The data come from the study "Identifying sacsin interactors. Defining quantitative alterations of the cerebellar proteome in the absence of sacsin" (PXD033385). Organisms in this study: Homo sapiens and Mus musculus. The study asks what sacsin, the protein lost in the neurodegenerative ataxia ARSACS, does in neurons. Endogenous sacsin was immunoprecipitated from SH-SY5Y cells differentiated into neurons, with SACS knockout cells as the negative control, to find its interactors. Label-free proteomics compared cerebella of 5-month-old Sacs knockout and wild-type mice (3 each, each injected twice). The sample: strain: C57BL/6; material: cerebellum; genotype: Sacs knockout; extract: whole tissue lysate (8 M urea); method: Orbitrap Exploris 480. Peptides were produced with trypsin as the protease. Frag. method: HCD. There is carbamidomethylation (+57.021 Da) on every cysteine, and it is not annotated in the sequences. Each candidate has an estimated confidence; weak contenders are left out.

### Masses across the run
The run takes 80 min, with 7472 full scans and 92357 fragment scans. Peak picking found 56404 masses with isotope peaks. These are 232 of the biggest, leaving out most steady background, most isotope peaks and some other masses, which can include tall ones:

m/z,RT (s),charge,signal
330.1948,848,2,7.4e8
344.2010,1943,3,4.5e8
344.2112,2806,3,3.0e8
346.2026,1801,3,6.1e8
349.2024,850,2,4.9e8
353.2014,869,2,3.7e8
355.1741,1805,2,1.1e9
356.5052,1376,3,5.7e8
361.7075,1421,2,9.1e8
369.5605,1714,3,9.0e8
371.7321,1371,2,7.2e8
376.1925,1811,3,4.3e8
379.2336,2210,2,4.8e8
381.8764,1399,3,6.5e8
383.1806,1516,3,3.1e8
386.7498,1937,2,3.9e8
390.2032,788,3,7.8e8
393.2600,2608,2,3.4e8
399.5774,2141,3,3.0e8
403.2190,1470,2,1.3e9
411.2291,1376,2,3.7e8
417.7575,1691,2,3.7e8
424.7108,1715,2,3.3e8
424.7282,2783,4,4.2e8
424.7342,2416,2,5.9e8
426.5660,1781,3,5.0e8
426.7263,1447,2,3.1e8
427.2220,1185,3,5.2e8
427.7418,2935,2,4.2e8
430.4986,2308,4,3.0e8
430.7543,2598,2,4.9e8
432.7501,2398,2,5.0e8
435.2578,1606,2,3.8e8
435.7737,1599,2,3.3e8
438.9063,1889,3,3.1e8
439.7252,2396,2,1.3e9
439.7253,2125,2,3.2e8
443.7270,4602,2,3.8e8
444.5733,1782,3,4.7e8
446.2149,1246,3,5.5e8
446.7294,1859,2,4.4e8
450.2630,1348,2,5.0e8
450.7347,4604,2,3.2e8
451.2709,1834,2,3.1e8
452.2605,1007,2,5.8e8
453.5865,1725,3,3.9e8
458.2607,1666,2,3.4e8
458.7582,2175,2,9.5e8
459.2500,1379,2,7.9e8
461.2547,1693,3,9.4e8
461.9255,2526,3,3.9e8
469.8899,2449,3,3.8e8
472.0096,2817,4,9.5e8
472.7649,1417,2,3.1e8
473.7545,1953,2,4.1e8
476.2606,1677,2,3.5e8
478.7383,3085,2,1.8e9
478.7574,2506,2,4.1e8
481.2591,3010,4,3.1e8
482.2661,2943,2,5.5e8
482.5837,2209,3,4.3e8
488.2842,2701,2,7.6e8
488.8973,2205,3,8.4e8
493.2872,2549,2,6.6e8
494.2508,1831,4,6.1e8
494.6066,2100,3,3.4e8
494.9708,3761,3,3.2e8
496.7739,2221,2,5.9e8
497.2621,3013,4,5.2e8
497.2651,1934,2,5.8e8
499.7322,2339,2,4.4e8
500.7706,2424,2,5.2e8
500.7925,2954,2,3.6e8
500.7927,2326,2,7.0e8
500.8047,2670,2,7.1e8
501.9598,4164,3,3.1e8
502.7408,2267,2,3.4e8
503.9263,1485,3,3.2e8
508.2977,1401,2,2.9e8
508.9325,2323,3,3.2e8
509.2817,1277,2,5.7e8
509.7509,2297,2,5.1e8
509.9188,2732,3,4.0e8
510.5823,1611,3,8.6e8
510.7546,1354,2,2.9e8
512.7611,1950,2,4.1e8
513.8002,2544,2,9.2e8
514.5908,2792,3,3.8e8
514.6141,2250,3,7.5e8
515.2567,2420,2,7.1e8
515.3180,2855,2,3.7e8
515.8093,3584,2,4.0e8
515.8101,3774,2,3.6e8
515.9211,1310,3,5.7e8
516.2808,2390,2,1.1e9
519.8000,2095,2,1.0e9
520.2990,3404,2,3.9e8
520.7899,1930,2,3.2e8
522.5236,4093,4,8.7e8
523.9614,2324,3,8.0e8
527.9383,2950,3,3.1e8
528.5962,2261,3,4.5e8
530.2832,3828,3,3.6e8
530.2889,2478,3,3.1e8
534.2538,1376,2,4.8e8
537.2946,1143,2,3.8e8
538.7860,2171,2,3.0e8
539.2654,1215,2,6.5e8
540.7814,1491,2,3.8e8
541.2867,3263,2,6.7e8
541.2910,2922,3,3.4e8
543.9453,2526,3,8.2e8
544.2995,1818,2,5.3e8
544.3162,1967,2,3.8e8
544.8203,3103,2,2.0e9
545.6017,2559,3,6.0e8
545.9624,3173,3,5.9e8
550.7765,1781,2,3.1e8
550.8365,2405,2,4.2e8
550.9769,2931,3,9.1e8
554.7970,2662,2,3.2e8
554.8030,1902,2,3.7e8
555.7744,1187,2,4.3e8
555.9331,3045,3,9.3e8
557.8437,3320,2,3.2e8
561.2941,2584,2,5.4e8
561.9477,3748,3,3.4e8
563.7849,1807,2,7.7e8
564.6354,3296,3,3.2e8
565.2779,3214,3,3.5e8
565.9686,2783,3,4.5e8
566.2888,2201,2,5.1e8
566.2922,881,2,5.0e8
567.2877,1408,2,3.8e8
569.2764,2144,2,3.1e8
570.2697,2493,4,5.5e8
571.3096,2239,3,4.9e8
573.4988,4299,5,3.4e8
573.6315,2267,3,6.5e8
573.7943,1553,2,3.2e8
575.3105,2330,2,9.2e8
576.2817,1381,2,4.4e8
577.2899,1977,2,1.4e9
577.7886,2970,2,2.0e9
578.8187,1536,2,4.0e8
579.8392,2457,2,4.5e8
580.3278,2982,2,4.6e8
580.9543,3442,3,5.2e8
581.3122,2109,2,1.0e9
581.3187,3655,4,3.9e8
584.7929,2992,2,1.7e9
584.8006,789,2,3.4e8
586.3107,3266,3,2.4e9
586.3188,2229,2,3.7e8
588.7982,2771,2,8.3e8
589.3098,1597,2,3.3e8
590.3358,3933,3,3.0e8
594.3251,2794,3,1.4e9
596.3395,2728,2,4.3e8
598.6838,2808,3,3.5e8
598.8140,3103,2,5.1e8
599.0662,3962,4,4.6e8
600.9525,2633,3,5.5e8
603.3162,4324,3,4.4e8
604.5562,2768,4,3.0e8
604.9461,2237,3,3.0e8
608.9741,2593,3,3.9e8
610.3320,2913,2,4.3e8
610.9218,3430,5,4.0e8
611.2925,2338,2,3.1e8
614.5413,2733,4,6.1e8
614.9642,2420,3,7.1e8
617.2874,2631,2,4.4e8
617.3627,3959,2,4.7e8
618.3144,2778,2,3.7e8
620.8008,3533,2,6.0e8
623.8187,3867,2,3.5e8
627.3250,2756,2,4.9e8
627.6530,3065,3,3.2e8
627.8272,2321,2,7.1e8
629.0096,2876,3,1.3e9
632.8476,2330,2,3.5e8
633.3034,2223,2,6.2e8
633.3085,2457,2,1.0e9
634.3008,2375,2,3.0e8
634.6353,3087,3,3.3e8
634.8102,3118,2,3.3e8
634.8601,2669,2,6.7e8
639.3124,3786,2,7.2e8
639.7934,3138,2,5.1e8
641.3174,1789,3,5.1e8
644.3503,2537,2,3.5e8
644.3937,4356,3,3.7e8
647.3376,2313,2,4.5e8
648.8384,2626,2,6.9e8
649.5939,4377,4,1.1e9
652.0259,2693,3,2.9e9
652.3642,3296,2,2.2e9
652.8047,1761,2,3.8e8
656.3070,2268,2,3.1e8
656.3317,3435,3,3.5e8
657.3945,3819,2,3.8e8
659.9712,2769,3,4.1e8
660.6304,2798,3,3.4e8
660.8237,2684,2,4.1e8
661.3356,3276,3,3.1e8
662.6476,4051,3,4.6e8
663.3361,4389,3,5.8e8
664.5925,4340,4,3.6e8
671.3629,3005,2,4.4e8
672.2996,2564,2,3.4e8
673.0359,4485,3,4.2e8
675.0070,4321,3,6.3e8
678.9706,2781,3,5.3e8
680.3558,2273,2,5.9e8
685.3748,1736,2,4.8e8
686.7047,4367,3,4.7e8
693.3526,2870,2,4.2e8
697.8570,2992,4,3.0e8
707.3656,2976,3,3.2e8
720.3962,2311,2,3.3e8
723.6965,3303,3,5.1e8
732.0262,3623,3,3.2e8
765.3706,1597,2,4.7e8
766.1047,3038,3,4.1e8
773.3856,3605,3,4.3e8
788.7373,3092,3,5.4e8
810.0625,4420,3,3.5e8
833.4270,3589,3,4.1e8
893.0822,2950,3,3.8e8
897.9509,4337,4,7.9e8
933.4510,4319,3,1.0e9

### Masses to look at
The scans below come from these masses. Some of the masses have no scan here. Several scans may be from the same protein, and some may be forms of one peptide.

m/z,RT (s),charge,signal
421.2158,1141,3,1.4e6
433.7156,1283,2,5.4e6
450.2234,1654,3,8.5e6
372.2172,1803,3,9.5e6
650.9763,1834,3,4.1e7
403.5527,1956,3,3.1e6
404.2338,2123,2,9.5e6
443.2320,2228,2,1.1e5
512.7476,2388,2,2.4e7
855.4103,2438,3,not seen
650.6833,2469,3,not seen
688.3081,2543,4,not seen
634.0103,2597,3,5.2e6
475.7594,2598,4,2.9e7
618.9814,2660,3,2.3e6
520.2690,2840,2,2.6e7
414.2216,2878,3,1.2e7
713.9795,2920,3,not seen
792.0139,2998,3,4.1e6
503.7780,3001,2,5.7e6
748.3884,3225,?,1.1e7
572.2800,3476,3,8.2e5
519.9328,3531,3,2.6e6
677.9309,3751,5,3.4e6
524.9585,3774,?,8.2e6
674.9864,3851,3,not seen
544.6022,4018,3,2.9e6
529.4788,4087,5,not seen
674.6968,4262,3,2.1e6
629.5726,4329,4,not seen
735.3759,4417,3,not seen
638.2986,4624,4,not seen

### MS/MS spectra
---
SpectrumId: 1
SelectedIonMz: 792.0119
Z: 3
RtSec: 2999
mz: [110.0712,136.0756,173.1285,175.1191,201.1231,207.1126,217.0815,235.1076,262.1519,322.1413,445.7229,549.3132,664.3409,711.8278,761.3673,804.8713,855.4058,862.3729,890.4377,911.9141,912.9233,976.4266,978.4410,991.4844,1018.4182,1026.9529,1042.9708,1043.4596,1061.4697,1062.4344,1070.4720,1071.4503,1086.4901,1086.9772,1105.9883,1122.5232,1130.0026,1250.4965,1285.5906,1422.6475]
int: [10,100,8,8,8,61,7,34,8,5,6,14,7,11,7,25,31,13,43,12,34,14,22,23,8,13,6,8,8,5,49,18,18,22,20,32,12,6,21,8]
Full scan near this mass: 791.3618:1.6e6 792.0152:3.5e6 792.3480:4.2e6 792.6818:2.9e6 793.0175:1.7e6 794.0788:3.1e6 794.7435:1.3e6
Interpretation: YASTEVDGEHYMTPEDFVQR 0.99
Peaks accounted for:
110.07 imm. H
136.08 imm. Y
175.12 y1+
207.11 a2+
235.11 b2+
322.14 b3+
445.72 y7++
549.31 y4+
664.34 y5+
711.83 y11++
862.37 y14++
890.44 y7+
911.91 y15++
976.43 y16++
991.48 y8+
1026.95 y17++
1061.47 y18-H2O++
1070.47 y18++
1105.99 y19++
1122.52 y9+
1285.59 y10+
1422.65 y11+

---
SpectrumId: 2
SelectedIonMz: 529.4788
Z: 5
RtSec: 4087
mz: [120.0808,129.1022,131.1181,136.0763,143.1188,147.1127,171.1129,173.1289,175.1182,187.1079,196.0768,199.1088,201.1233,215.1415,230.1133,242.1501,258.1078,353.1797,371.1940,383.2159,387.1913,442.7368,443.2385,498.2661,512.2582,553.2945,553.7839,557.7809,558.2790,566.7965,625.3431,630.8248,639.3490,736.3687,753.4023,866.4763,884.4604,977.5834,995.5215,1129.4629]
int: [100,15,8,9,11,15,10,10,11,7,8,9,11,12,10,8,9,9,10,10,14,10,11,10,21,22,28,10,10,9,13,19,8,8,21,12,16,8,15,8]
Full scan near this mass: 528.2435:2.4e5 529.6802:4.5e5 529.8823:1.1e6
Interpretation: KHLNYVEFTQFLQELQLEHAR 0.99
Peaks accounted for:
120.08 imm. F
136.08 imm. Y
175.12 y1+
230.11 internal TQ
242.15 internal LQ
258.11 internal QE
353.18 internal LQE-H2O
371.19 internal LQE
383.22 y3+
442.74 b7++
443.24 b7++ M+1
498.27 y8++
512.26 y4+
553.29 y9-H2O++
553.78 y9-NH3++
557.78 b9-H2O++
558.28 b9-NH3++
566.80 b9++
625.34 y5+
630.82 b10++
736.37 y6-NH3+
753.40 y6+
866.48 y7+
884.46 b7+
995.52 y8+

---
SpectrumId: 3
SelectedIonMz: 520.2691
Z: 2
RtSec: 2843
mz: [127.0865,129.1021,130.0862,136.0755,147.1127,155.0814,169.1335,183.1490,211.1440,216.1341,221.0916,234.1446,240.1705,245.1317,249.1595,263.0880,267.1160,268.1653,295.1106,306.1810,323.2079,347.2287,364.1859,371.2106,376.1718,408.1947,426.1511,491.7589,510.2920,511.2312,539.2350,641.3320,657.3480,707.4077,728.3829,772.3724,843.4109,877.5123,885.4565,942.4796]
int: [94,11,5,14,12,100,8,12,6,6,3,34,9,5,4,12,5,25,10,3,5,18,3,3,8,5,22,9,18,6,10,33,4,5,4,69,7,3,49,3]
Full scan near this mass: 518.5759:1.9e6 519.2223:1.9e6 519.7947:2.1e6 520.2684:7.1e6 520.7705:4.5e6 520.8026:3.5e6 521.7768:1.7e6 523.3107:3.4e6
Interpretation: GPLMMYISK 0.99
Peaks accounted for:
127.09 a2+
129.10 y1-H2O+
130.09 y1-NH3+
136.08 imm. Y
147.11 y1+
155.08 b2+
183.15 internal PL-CO
211.14 internal PL
216.13 y2-H2O+
234.14 y2+
240.17 a3+
245.13 internal LM
263.09 internal MM
267.12 internal MY-CO
268.17 b3+
295.11 internal MY
347.23 y3+
364.19 internal YIS
376.17 internal LMM
408.19 internal MYI
426.15 internal MMY
491.76 y8++
510.29 y4+
539.24 internal LMMY
641.33 y5+
772.37 y6+
885.46 y7+

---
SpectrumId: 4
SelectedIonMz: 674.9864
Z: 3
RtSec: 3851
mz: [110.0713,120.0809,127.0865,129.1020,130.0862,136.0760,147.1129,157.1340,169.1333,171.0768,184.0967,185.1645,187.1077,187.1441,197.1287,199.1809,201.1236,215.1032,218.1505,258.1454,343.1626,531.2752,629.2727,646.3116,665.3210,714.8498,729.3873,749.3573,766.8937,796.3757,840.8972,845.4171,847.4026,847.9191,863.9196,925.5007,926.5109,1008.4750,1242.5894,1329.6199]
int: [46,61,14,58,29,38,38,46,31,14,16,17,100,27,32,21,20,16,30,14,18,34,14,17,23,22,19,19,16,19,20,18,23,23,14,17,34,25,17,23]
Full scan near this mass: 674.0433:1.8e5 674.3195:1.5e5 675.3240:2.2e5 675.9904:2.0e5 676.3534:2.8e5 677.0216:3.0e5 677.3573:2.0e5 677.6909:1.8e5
Interpretation: DVQMLQDAISKM(+15.99)DPTDAK as its M+1 isotope 0.75; or DVQM(+15.99)LQDAISKMDPTDAK as its M+1 isotope 0.10; or another sequence or form 0.15
Fragments explained for the first candidate:
129.10 y1-H2O+
130.09 y1-NH3+
147.11 y1+
187.11 a2+
201.12 y2-NH3+
215.10 b2+
218.15 y2+
343.16 b3+
531.28 y5+
629.27 y6-NH3+
646.31 y6+
1008.48 y9+

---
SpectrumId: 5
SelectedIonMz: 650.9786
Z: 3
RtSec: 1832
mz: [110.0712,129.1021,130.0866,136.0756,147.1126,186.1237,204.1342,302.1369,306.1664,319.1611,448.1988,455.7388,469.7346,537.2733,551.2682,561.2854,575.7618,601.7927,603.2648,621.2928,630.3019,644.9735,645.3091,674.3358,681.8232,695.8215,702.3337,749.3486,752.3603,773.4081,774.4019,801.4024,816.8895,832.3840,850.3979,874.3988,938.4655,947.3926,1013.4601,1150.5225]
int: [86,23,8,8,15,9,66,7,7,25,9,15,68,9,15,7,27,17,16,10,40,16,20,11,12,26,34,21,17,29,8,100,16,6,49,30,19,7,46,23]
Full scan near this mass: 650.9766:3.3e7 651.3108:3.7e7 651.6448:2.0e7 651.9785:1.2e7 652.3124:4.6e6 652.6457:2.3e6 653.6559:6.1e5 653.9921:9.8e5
Interpretation: RGQTCVVHYTGMLEDGK 0.99
Peaks accounted for:
110.07 imm. H
129.10 y1-H2O+
130.09 y1-NH3+
136.08 imm. Y
147.11 y1+
186.12 y2-H2O+
204.13 y2+
302.14 b5++
319.16 y3+
448.20 y4+
469.73 b8++
551.27 b9++
561.29 y5+
575.76 y10++
601.79 b10++
603.26 b5+
621.29 b11-H2O++
630.30 b11++
644.97 prec-H2O+++
645.31 prec-H2O+++ M+1
674.34 a6+
695.82 b12++
702.33 b6+
749.35 y7+
752.36 b13++
773.41 a7+
801.40 b7+
816.89 b14++
832.38 y8-H2O+
850.40 y8+
874.40 b15++
938.47 b8+
1013.46 y9+
1150.52 y10+

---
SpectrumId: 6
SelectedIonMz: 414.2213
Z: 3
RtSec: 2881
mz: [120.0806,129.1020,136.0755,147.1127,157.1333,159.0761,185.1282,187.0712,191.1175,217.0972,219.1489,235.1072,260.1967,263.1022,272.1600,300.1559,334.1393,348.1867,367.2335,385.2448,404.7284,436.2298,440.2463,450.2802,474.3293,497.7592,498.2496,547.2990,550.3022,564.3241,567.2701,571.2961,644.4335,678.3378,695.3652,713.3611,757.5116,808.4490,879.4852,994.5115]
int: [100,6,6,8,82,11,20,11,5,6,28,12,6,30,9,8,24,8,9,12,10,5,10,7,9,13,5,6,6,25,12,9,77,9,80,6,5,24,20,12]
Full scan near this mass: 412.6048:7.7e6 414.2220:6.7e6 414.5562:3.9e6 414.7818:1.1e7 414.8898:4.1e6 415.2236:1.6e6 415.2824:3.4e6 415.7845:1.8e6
Interpretation: VFDAIMNFRK 0.99
Peaks accounted for:
120.08 imm. F
129.10 y1-H2O+
147.11 y1+
157.13 internal AI-CO
159.08 internal DA-CO
185.13 internal AI
187.07 internal DA
219.15 a2+
235.11 internal FD-CO
263.10 internal FD
300.16 internal DAI
334.14 internal FDA
348.19 y5++
404.73 y6++
440.25 y7++
450.28 y3+
497.76 y8++
547.30 y4-NH3+
564.32 y4+
571.30 y9++
678.34 y5-NH3+
695.37 y5+
808.45 y6+
879.49 y7+
994.51 y8+

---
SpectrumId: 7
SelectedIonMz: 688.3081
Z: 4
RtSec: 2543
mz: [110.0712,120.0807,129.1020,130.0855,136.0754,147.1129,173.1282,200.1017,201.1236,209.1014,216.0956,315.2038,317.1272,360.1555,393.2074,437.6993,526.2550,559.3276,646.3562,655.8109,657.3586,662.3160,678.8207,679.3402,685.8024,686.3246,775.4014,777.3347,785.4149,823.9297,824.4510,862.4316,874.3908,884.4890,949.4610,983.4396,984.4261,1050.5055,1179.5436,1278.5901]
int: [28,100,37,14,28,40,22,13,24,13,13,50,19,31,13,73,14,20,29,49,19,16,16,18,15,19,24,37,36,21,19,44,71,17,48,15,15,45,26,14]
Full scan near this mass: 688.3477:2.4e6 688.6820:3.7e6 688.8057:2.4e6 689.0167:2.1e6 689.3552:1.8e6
Interpretation: MGQAGSTISNSHAQPFDFPDDSQNAK 0.60; or another sequence or form 0.40
Peaks accounted for:
110.07 imm. H
120.08 imm. F
129.10 y1-H2O+
130.09 y1-NH3+
147.11 y1+
201.12 y2-NH3+
317.13 b3+
360.16 internal PFD
437.70 y8++
662.32 y6+
685.80 b14++
777.33 y7+
874.39 y8+
Probably co-isolated: VTGGQTIQVETSSESPFPAK, 3+, precursor 688.35. Ions: y3+ 315.20, y5+ 559.33, y6+ 646.36, b7+ 657.36, y7+ 775.40, b8+ 785.41, y8+ 862.43, b9+ 884.49, y9+ 949.46, y10+ 1050.51

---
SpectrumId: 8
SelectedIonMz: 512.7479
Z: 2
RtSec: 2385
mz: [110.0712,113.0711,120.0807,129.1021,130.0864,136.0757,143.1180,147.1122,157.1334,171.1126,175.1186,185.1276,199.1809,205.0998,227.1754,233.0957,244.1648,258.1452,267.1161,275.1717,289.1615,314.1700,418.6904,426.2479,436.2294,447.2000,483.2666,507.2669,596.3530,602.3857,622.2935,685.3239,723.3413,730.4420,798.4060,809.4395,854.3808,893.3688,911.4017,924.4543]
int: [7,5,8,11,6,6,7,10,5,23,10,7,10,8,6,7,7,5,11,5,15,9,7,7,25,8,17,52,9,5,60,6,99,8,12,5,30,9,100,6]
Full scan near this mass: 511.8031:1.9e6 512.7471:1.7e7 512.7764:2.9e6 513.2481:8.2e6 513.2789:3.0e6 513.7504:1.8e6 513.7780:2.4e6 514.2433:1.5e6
Interpretation: LGMTDAFGGR 0.99
Peaks accounted for:
120.08 imm. F
143.12 a2+
171.11 b2+
175.12 y1+
205.10 internal MT-CO
233.10 internal MT
289.16 y3+
418.69 y8-H2O++
436.23 y4+
447.20 y9-H2O++
507.27 y5+
622.29 y6+
723.34 y7+
854.38 y8+
911.40 y9+
Probably co-isolated: LAELLGPPGR, 2+, precursor 511.80. Ions: b2+ 185.13, b3+ 314.17, y4+ 426.25, y5+ 483.27, y6+ 596.35

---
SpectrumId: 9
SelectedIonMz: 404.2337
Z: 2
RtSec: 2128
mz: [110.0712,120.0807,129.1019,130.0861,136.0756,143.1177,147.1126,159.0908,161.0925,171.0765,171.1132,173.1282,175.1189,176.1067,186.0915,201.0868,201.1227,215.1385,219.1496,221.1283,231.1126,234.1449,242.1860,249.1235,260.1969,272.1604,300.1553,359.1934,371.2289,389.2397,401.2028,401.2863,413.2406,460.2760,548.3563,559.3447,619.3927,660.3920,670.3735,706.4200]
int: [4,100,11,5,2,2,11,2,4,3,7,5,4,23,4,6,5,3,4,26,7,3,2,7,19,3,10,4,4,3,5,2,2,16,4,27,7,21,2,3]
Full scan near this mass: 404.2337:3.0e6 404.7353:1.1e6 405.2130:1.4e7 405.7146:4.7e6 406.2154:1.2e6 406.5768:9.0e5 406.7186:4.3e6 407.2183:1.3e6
Interpretation: FTVAELK 0.99
Peaks accounted for:
120.08 imm. F
129.10 y1-H2O+
130.09 y1-NH3+
143.12 internal VA-CO
147.11 y1+
171.11 internal VA
173.13 internal TV-CO
201.09 internal AE
201.12 internal TV
221.13 a2+
231.11 b2-H2O+
242.19 y2-H2O+
249.12 b2+
260.20 y2+
272.16 internal TVA
300.16 internal VAE
371.23 y3-H2O+
389.24 y3+
401.20 internal TVAE
413.24 internal VAEL
460.28 y4+
559.34 y5+
660.39 y6+

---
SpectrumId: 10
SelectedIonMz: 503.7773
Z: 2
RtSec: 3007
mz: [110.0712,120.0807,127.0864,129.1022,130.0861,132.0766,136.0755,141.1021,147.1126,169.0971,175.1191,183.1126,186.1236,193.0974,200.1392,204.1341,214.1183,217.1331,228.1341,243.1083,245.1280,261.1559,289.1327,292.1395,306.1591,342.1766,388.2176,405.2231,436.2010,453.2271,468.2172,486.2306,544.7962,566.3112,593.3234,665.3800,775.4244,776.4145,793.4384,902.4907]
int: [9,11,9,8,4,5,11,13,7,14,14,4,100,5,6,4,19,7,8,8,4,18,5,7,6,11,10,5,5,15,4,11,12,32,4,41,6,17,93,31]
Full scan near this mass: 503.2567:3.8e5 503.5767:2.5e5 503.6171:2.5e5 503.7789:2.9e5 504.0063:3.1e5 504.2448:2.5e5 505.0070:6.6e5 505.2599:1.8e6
Interpretation: NVQVLFMR 0.99
Peaks accounted for:
120.08 imm. F
175.12 y1+
186.12 a2+
200.14 internal VQ-CO
214.12 b2+
228.13 internal VQ
289.13 y2-NH3+
306.16 y2+
342.18 b3+
436.20 y3-NH3+
453.23 y3+
566.31 y4+
665.38 y5+
776.41 y6-NH3+
793.44 y6+

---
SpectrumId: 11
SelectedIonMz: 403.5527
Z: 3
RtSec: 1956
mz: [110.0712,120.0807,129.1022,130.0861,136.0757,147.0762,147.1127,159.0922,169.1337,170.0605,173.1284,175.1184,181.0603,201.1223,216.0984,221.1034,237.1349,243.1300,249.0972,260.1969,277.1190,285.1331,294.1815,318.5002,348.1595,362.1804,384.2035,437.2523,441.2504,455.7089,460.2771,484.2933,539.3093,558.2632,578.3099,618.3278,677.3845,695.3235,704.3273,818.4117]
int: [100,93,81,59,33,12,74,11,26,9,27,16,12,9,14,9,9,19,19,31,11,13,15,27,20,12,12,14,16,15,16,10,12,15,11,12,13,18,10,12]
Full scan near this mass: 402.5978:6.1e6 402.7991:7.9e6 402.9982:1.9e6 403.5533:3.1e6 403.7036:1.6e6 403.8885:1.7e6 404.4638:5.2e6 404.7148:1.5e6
Relative to scan 9, this peptide measures about 401.18 Da heavier. The peaks in common include scan 9's y1+, y2+ and y4+.
Interpretation: MNRFTVAELK 0.85; or another sequence or form 0.15
Peaks accounted for:
120.08 imm. F
129.10 y1-H2O+
130.09 y1-NH3+
147.11 y1+
260.20 y2+
460.28 y4+
539.31 y9++

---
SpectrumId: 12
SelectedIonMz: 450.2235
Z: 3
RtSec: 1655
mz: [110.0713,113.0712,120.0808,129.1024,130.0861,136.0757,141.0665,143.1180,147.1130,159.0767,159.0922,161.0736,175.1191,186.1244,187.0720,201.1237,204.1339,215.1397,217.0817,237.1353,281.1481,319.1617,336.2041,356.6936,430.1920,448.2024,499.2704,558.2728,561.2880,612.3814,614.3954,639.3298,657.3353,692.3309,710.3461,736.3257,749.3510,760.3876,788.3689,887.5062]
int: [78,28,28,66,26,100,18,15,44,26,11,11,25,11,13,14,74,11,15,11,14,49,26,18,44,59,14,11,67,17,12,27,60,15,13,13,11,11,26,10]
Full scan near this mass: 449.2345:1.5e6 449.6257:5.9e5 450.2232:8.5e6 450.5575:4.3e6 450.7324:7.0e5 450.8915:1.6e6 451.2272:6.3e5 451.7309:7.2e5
Compared with scan 5, the neutral mass is about 602.27 Da lighter. Shared peaks include that scan's y1+, y2+, y3+, y4+, y5+ and y7+. Moved by the same mass: scan 5's b8+ to 336.20 (b3+ here).
Interpretation: VVHYTGMLEDGK 0.99
Peaks accounted for:
110.07 imm. H
129.10 y1-H2O+
130.09 y1-NH3+
136.08 imm. Y
141.07 internal TG-H2O
147.11 y1+
159.08 internal TG
186.12 y2-H2O+
204.13 y2+
237.14 internal VH
281.15 y5++
319.16 y3+
336.20 b3+
430.19 y4-H2O+
448.20 y4+
499.27 b4+
561.29 y5+
639.33 b6-H2O+
657.34 b6+
692.33 y6+
749.35 y7+
760.39 a7+
788.37 b7+

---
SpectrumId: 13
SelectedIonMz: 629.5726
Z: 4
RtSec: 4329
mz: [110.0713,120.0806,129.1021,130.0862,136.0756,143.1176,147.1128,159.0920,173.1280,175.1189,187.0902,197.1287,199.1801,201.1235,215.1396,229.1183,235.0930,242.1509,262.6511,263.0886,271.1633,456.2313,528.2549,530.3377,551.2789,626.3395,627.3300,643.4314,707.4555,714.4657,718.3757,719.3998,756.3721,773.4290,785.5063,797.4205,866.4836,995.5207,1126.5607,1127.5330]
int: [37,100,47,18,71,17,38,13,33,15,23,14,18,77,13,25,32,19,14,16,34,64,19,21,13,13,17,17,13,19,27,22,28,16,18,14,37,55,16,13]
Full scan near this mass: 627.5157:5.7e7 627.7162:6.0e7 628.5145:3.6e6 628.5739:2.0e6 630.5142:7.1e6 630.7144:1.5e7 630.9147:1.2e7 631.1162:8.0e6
Relative to scan 2, the neutral mass is about 128.10 Da lighter. Recurring here: that scan's y1+, y7+ and y8+. Shifted by that mass: scan 2's b7+ to 756.37 (b6+ here).
Interpretation: HLNYVEFTQFLQELQLEHAR 0.90
Peaks accounted for:
110.07 imm. H
120.08 imm. F
136.08 imm. Y
175.12 y1+
528.25 b4+
627.33 b5+
756.37 b6+
866.48 y7+
995.52 y8+
1126.56 b18-H2O++

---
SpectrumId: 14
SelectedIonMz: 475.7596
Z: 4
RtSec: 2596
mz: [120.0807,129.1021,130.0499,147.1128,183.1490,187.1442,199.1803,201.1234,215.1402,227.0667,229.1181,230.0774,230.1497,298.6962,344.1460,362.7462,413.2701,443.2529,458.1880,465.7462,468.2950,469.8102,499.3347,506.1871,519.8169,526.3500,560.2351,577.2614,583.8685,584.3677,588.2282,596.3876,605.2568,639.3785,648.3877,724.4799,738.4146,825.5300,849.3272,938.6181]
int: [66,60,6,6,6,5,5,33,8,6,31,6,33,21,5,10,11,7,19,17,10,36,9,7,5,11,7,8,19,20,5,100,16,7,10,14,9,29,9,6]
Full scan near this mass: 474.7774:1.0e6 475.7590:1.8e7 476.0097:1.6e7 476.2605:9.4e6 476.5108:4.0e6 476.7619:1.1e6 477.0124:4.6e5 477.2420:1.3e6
Interpretation: VEDNFEDIITKPPVRK 0.99
Peaks accounted for:
120.08 imm. F
129.10 y1-H2O+
147.11 y1+
187.14 internal IT-CO
201.12 a2+
215.14 internal IT
229.12 b2+
230.08 internal DN
230.15 internal TK
298.70 y5++
344.15 b3+
362.75 y6++
413.27 y7++
443.25 internal DIIT
458.19 b4+
469.81 y8++
499.33 y4+
506.19 internal EDNF
526.35 y9++
577.26 a5+
583.87 y10++
584.37 y10++ M+1
588.23 b5-NH3+
596.39 y5+
605.26 b5+
639.38 y11-H2O++
648.39 y11++
724.48 y6+
825.53 y7+
849.33 b7+
938.62 y8+

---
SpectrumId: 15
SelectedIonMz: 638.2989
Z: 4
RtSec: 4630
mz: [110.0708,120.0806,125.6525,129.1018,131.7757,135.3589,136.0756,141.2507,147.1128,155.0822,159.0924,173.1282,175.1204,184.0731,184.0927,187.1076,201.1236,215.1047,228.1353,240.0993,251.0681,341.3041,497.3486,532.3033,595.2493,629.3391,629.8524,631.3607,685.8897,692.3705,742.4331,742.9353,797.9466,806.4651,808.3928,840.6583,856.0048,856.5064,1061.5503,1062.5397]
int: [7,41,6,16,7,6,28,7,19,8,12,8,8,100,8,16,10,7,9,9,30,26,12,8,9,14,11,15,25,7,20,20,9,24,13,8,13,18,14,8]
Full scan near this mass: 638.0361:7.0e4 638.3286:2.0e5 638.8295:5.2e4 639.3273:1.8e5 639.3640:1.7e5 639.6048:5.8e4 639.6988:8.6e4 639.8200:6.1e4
Interpretation: no reliable match

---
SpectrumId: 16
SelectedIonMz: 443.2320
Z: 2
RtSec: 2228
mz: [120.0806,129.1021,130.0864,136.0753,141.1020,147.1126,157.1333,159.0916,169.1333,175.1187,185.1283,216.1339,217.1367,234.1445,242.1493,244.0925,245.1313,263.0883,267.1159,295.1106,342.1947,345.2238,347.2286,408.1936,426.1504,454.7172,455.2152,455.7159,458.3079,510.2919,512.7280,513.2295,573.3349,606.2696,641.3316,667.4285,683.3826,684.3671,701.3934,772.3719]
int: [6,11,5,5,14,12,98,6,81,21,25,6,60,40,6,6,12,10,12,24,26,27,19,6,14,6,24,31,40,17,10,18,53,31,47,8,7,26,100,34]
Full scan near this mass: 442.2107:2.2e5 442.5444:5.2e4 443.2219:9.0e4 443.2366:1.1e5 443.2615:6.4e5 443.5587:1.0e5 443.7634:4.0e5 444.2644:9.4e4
Against scan 3, this peptide measures about 154.07 Da lighter. The peaks in common include that scan's y1+, y2+, y3+, y4+, y5+ and y6+.
Interpretation: LMMYISK 0.99
Peaks accounted for:
129.10 y1-H2O+
130.09 y1-NH3+
136.08 imm. Y
147.11 y1+
216.13 y2-H2O+
217.14 a2+
234.14 y2+
245.13 b2+
347.23 y3+
408.19 internal MYI
426.15 internal MMY
510.29 y4+
641.33 y5+
772.37 y6+

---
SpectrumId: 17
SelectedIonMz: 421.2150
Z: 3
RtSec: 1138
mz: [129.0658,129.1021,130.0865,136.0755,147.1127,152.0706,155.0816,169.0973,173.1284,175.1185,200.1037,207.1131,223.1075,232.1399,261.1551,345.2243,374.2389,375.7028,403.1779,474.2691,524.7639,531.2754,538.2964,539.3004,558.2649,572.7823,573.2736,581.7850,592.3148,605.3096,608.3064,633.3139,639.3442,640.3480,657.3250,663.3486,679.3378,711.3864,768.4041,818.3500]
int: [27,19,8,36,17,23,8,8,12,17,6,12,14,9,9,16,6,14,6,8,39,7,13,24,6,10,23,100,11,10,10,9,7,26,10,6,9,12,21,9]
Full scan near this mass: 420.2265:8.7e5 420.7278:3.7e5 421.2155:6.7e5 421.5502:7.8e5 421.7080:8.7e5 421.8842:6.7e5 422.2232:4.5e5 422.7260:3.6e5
Interpretation: VNSRAEMEIGR 0.99
Peaks accounted for:
175.12 y1+
232.14 y2+
345.22 y3+
474.27 y4+
524.76 y9++
572.78 y10-H2O++
573.27 y10-NH3++
581.79 y10++
605.31 y5+
657.33 b6+

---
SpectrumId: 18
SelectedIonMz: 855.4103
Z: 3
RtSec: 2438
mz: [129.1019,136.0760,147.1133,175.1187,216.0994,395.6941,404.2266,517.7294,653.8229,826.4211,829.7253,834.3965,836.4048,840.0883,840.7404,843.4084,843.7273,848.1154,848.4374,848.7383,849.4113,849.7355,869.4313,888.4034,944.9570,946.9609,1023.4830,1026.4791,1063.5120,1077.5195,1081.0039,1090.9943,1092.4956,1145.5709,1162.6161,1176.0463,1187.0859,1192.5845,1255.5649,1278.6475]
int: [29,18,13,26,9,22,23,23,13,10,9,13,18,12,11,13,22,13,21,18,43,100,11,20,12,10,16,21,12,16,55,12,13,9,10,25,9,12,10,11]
Interpretation: GRGLEYLYLNVHDEDRDDQTR 0.99
Peaks accounted for:
136.08 imm. Y
175.12 y1+
395.69 y6++
404.23 y3+
517.73 y8++
836.40 y20+++
849.41 prec-H2O+++
849.74 prec-NH3+++
888.40 y14++
944.96 y15++
1023.48 b17++
1026.48 y16++
1081.00 b18++
1090.99 y17++
1176.05 y19++

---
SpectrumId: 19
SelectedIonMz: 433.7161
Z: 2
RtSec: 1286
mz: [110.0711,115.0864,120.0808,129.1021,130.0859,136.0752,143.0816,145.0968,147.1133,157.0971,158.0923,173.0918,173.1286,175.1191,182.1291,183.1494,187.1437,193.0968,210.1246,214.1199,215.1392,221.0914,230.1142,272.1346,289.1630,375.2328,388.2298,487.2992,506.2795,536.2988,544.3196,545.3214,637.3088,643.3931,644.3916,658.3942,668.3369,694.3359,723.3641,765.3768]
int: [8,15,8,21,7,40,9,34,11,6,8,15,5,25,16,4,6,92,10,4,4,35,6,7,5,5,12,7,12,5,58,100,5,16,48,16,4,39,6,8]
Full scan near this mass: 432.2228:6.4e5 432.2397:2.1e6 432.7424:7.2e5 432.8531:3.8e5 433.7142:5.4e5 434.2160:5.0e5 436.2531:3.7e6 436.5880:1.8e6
Interpretation: TAGMMTVR 0.99
Peaks accounted for:
145.10 a2+
158.09 y1-NH3+
173.09 b2+
175.12 y1+
230.11 b3+
375.23 y3+
506.28 y4+
637.31 y5+
694.34 y6+
765.38 y7+

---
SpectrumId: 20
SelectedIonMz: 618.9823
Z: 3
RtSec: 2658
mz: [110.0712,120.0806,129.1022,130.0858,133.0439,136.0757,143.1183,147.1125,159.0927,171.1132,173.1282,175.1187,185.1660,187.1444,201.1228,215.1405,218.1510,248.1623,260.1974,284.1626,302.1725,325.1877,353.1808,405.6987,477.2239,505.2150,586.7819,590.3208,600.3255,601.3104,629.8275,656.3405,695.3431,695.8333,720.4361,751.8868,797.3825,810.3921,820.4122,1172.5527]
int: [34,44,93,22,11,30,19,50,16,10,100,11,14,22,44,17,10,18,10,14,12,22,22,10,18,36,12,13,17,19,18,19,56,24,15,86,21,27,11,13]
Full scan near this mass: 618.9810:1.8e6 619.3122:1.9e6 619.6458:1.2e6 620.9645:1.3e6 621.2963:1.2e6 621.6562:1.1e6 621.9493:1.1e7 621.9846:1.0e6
Interpretation: (-17.03)-QAAVLMEQERQQEIAK 0.90
Peaks accounted for:
129.10 y1-H2O+
130.09 y1-NH3+
147.11 y1+
201.12 y2-NH3+
218.15 y2+
325.19 a4+
353.18 b4+
629.83 y10++
695.34 y11++
751.89 y12++
810.39 b14-H2O++

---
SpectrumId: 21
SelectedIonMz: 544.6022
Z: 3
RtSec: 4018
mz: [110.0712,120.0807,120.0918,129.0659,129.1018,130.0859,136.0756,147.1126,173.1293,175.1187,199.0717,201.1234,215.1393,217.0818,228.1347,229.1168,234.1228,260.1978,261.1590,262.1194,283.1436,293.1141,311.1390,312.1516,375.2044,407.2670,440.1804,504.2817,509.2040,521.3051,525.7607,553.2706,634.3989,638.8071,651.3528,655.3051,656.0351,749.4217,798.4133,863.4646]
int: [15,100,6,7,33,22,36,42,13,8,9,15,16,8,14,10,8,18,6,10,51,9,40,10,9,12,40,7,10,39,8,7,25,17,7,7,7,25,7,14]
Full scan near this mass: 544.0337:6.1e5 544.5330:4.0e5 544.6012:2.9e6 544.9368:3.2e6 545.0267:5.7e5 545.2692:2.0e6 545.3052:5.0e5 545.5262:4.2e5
Interpretation: FYELSENDLNFIK 0.99
Peaks accounted for:
120.08 imm. F
129.10 y1-H2O+
130.09 y1-NH3+
136.08 imm. Y
147.11 y1+
173.13 internal LS-CO
199.07 internal SE-H2O
201.12 internal LS
217.08 internal SE
228.13 internal LN
229.12 internal DL
234.12 internal NF-CO
260.20 y2+
261.16 y4++
262.12 internal NF
283.14 a2+
293.11 internal YE
311.14 b2+
375.20 internal LNF
407.27 y3+
440.18 b3+
504.28 y4-NH3+
521.31 y4+
553.27 b4+
634.40 y5+
749.42 y6+
863.46 y7+

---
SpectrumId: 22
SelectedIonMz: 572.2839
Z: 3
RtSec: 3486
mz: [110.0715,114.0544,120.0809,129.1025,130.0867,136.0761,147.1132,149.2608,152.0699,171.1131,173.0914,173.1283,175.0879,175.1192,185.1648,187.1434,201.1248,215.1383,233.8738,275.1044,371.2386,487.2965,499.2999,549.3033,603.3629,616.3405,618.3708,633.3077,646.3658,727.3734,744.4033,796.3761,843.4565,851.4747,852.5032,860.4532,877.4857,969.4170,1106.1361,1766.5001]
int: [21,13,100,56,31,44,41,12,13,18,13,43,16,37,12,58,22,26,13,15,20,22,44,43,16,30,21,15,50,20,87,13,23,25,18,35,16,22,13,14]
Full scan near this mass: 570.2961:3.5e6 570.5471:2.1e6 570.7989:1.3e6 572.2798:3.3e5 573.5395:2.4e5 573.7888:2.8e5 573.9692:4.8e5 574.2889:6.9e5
Interpretation: unassigned

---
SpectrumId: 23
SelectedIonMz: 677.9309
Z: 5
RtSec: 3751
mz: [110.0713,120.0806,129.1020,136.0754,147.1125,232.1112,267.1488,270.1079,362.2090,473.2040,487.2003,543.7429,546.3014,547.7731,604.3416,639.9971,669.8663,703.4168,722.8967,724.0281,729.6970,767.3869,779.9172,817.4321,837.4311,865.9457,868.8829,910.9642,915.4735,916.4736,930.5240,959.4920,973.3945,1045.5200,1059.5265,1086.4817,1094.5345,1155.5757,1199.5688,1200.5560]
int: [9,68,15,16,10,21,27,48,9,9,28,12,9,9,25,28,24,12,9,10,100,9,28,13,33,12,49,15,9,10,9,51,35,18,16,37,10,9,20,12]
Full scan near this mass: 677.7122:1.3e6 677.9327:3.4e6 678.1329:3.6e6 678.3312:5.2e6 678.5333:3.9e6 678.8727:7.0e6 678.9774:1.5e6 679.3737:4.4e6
Interpretation: CVFDHWQILPGDPFDNSSRPSQVVAETRK 0.90
Peaks accounted for:
110.07 imm. H
120.08 imm. F
129.10 y1-H2O+
147.11 y1+
232.11 a2+
270.11 internal PGD
487.20 b7++
543.74 b8++
604.34 y5+
640.00 y17+++
722.90 y13++
729.70 y20+++
767.39 y21+++
779.92 y14++
837.43 y15++
910.96 y16++
959.49 y17++
973.39 b7+
1045.52 y19++
1086.48 b8+
1199.57 b9+

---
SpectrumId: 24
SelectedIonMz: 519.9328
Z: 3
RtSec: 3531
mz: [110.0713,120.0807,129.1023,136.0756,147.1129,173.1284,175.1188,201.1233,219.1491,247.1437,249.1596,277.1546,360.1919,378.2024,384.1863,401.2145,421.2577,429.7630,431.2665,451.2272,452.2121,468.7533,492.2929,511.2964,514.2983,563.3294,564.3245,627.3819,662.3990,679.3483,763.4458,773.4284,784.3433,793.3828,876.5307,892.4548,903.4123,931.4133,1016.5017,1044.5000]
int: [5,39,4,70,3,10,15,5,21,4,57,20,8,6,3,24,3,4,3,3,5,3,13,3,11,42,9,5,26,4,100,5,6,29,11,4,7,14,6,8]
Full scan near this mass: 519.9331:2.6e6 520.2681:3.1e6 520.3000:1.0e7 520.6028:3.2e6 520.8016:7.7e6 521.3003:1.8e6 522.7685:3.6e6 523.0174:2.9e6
Interpretation: YMREFGFIIPER 0.90
Peaks accounted for:
120.08 imm. F
136.08 imm. Y
175.12 y1+
384.19 y3-NH3+
401.21 y3+
431.27 internal GFII
514.30 y4+
627.38 y5+
784.34 b6+
903.41 a7+
931.41 b7+
1016.50 a8+
1044.50 b8+
Probably co-isolated: YLTVAAVFR, 2+, precursor 520.30. Ions: b2+ 277.15, b3+ 378.20, y3+ 421.26, y4+ 492.29, y5+ 563.33, y6+ 662.40, y7+ 763.45, y8+ 876.53

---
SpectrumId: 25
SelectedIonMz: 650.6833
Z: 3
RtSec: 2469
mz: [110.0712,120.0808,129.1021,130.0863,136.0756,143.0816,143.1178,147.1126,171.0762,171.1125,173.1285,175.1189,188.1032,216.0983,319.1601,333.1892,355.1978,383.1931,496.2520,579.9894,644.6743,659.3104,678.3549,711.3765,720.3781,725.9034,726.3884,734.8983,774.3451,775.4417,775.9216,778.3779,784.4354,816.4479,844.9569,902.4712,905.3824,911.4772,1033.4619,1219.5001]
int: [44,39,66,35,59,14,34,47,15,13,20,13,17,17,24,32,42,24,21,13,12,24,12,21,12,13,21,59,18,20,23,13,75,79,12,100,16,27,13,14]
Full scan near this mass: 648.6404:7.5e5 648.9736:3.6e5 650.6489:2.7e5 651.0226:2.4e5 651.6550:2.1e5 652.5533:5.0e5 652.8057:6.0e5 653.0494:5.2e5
Interpretation: (-17.03)-QTGIVLNRPVLRGEDGDK 0.90
Peaks accounted for:
129.10 y1-H2O+
130.09 y1-NH3+
143.12 internal GI-CO
147.11 y1+
171.11 internal GI
319.16 y3+
355.20 a4+
383.19 b4+
579.99 y16+++
678.35 y12++
726.39 y13-NH3++
734.90 y13++
775.92 y14-NH3++
784.44 y14++
816.45 b15++
844.96 b16++
902.47 b17++

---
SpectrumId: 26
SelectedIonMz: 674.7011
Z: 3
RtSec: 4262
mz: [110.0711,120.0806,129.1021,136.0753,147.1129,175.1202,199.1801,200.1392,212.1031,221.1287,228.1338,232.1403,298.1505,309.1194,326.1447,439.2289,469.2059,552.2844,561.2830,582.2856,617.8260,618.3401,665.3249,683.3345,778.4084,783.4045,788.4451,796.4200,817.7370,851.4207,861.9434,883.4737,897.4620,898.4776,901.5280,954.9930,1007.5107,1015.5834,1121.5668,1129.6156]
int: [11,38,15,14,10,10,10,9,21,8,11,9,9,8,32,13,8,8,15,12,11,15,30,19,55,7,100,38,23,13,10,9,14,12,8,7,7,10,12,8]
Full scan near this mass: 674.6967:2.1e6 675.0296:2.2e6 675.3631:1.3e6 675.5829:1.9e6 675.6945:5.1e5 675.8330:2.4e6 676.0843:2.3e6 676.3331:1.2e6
Interpretation: TTHELTIPNNLIGCIIGR 0.99
Peaks accounted for:
110.07 imm. H
175.12 y1+
200.14 internal NL-CO
212.10 internal PN
228.13 internal NL
232.14 y2+
326.14 internal PNN
439.23 internal IPNN
469.21 b4+
561.28 b10++
582.29 b5+
617.83 b11++
618.34 y5+
665.32 b6-H2O+
683.33 b6+
778.41 b7-H2O+
788.45 y7+
796.42 b7+
901.53 y8+
1007.51 b9+
1121.57 b10+
1129.62 y10+

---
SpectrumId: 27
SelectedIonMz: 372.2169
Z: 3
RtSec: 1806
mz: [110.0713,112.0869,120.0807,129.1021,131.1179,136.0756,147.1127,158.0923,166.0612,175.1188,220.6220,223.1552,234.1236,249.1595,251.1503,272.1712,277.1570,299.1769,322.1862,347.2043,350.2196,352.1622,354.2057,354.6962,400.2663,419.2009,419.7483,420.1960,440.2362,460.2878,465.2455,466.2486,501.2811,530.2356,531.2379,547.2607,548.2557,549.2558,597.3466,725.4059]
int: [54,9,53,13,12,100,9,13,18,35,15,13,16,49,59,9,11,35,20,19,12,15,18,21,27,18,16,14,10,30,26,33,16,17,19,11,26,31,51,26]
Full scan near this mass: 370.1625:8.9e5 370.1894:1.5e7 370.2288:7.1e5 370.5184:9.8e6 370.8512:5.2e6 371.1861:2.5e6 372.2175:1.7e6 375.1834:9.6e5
Interpretation: LYLQHLTAR 0.99
Peaks accounted for:
110.07 imm. H
112.09 imm. R-NH3
136.08 imm. Y
158.09 y1-NH3+
175.12 y1+
223.16 internal HL-CO
249.16 a2+
251.15 internal HL
277.16 b2+
299.18 y5++
347.20 y3+
354.70 y6-NH3++
419.75 y7++
460.29 y4+
501.28 y8++
597.35 y5+
725.41 y6+

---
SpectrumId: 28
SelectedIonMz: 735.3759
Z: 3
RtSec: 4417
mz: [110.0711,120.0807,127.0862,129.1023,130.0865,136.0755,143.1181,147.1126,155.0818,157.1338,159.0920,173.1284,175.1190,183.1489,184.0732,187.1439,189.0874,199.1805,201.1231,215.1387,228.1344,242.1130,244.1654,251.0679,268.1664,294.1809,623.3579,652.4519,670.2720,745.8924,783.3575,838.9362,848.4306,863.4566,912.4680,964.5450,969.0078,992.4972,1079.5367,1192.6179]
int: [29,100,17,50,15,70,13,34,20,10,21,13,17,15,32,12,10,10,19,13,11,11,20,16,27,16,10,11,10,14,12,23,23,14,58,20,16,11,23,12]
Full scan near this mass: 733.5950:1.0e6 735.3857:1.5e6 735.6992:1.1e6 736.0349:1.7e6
Interpretation: STAISLFYELSENDLNFIK 0.90
Peaks accounted for:
120.08 imm. F
129.10 y1-H2O+
130.09 y1-NH3+
136.08 imm. Y
147.11 y1+
189.09 b2+
242.11 b3-H2O+
863.46 y7+
992.50 y8+
1079.54 y9+
1192.62 y10+

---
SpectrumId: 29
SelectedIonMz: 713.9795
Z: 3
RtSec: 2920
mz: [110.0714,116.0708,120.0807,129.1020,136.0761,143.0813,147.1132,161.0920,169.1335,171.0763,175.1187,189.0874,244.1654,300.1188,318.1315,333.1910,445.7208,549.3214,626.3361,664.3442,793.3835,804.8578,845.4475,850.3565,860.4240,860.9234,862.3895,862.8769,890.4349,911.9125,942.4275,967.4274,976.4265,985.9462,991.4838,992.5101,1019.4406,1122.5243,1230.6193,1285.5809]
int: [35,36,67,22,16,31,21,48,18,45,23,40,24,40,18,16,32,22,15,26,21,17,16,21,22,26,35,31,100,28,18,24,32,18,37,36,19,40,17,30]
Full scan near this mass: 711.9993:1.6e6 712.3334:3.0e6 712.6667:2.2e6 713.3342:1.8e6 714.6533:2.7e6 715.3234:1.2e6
Compared with scan 1, this peptide measures about 234.10 Da lighter. Recurring here: that scan's y5+, y7+, y7++, y8+, y9+, y10+, y15++ and y16++.
Interpretation: STEVDGEHYMTPEDFVQR 0.99
Peaks accounted for:
110.07 imm. H
120.08 imm. F
136.08 imm. Y
161.09 a2+
171.08 b2-H2O+
175.12 y1+
189.09 b2+
300.12 b3-H2O+
318.13 b3+
445.72 y7++
549.32 y4+
664.34 y5+
793.38 y6+
804.86 y13++
890.43 y7+
911.91 y15++
967.43 y16-H2O++
976.43 y16++
991.48 y8+
1122.52 y9+
1285.58 y10+

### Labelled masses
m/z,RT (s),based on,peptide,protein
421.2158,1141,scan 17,VNSRAEMEIGR,Gpm6b
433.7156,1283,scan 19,TAGMMTVR,Serpinb6
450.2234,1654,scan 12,VVHYTGMLEDGK,Fkbp1a
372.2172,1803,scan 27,LYLQHLTAR,Tmpo
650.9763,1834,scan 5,RGQTCVVHYTGMLEDGK,Fkbp1a
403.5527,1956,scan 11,MNRFTVAELK,Sf3b2
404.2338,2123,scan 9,FTVAELK,Sf3b2
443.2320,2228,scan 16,LMMYISK,Eef2
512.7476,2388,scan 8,LGMTDAFGGR,Serpinb6
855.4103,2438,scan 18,GRGLEYLYLNVHDEDRDDQTR,Dync1li1
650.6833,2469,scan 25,(-17.03)-QTGIVLNRPVLRGEDGDK,Sf3b2
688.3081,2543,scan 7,MGQAGSTISNSHAQPFDFPDDSQNAK (uncertain),"Gja1, if the peptide is right"
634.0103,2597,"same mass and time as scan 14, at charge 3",VEDNFEDIITKPPVRK,Dync1li1
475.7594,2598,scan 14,VEDNFEDIITKPPVRK,Dync1li1
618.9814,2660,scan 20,(-17.03)-QAAVLMEQERQQEIAK,Sf3b2
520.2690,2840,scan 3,GPLMMYISK,Eef2
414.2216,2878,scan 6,VFDAIMNFRK,Eef2
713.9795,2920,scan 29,STEVDGEHYMTPEDFVQR,Slc25a12
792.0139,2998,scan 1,YASTEVDGEHYMTPEDFVQR,Slc25a12
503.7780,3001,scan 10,NVQVLFMR,Oplah
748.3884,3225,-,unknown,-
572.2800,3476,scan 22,unknown,-
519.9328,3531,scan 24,YMREFGFIIPER,Oplah
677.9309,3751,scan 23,CVFDHWQILPGDPFDNSSRPSQVVAETRK,Eef2
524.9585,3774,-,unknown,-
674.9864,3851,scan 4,DVQMLQDAISKM(+15.99)DPTDAK as its M+1 isotope (site uncertain),Cdc37
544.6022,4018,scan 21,FYELSENDLNFIK,Eef2
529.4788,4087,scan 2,KHLNYVEFTQFLQELQLEHAR,Slc25a12
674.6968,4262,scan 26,TTHELTIPNNLIGCIIGR,Pcbp1
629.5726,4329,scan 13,HLNYVEFTQFLQELQLEHAR,Slc25a12
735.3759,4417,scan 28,STAISLFYELSENDLNFIK,Eef2
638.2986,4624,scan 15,unknown,-

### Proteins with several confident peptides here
- Scans 1, 2, 13 and 29: 4 peptides of Electrogenic aspartate/glutamate antiporter SLC25A12, mitochondrial (Slc25a12, Q8BH59). These scans cover residues 23-42 and 143-163 of its 677 residues.
- Scans 3, 6, 16, 21, 23 and 28: 6 peptides of Elongation factor 2 (Eef2, P58252). These scans cover residues 72-90, 300-309, 392-400 and 812-840 of its 858 residues.
- Scans 5 and 12: 2 peptides of Peptidyl-prolyl cis-trans isomerase FKBP1A (Fkbp1a, P26883). These scans cover residues 19-35 of its 108 residues.
- Scans 8 and 19: 2 peptides of Serpin B6 (Serpinb6, Q60854). These scans cover residues 291-300 and 336-343 of its 378 residues.
- Scans 9, 11, 20 and 25: 4 peptides of Splicing factor 3B subunit 2 (Sf3b2, Q3UJB0). These scans cover residues 60-77, 166-181 and 440-449 of its 878 residues.
- Scans 10 and 24: 2 peptides of 5-oxoprolinase (Oplah, Q8K010). These scans cover residues 262-269 and 616-627 of its 1288 residues.
- Scans 14 and 18: 2 peptides of Cytoplasmic dynein 1 light intermediate chain 1 (Dync1li1, Q8R1Q8). These scans cover residues 96-116 and 345-360 of its 523 residues.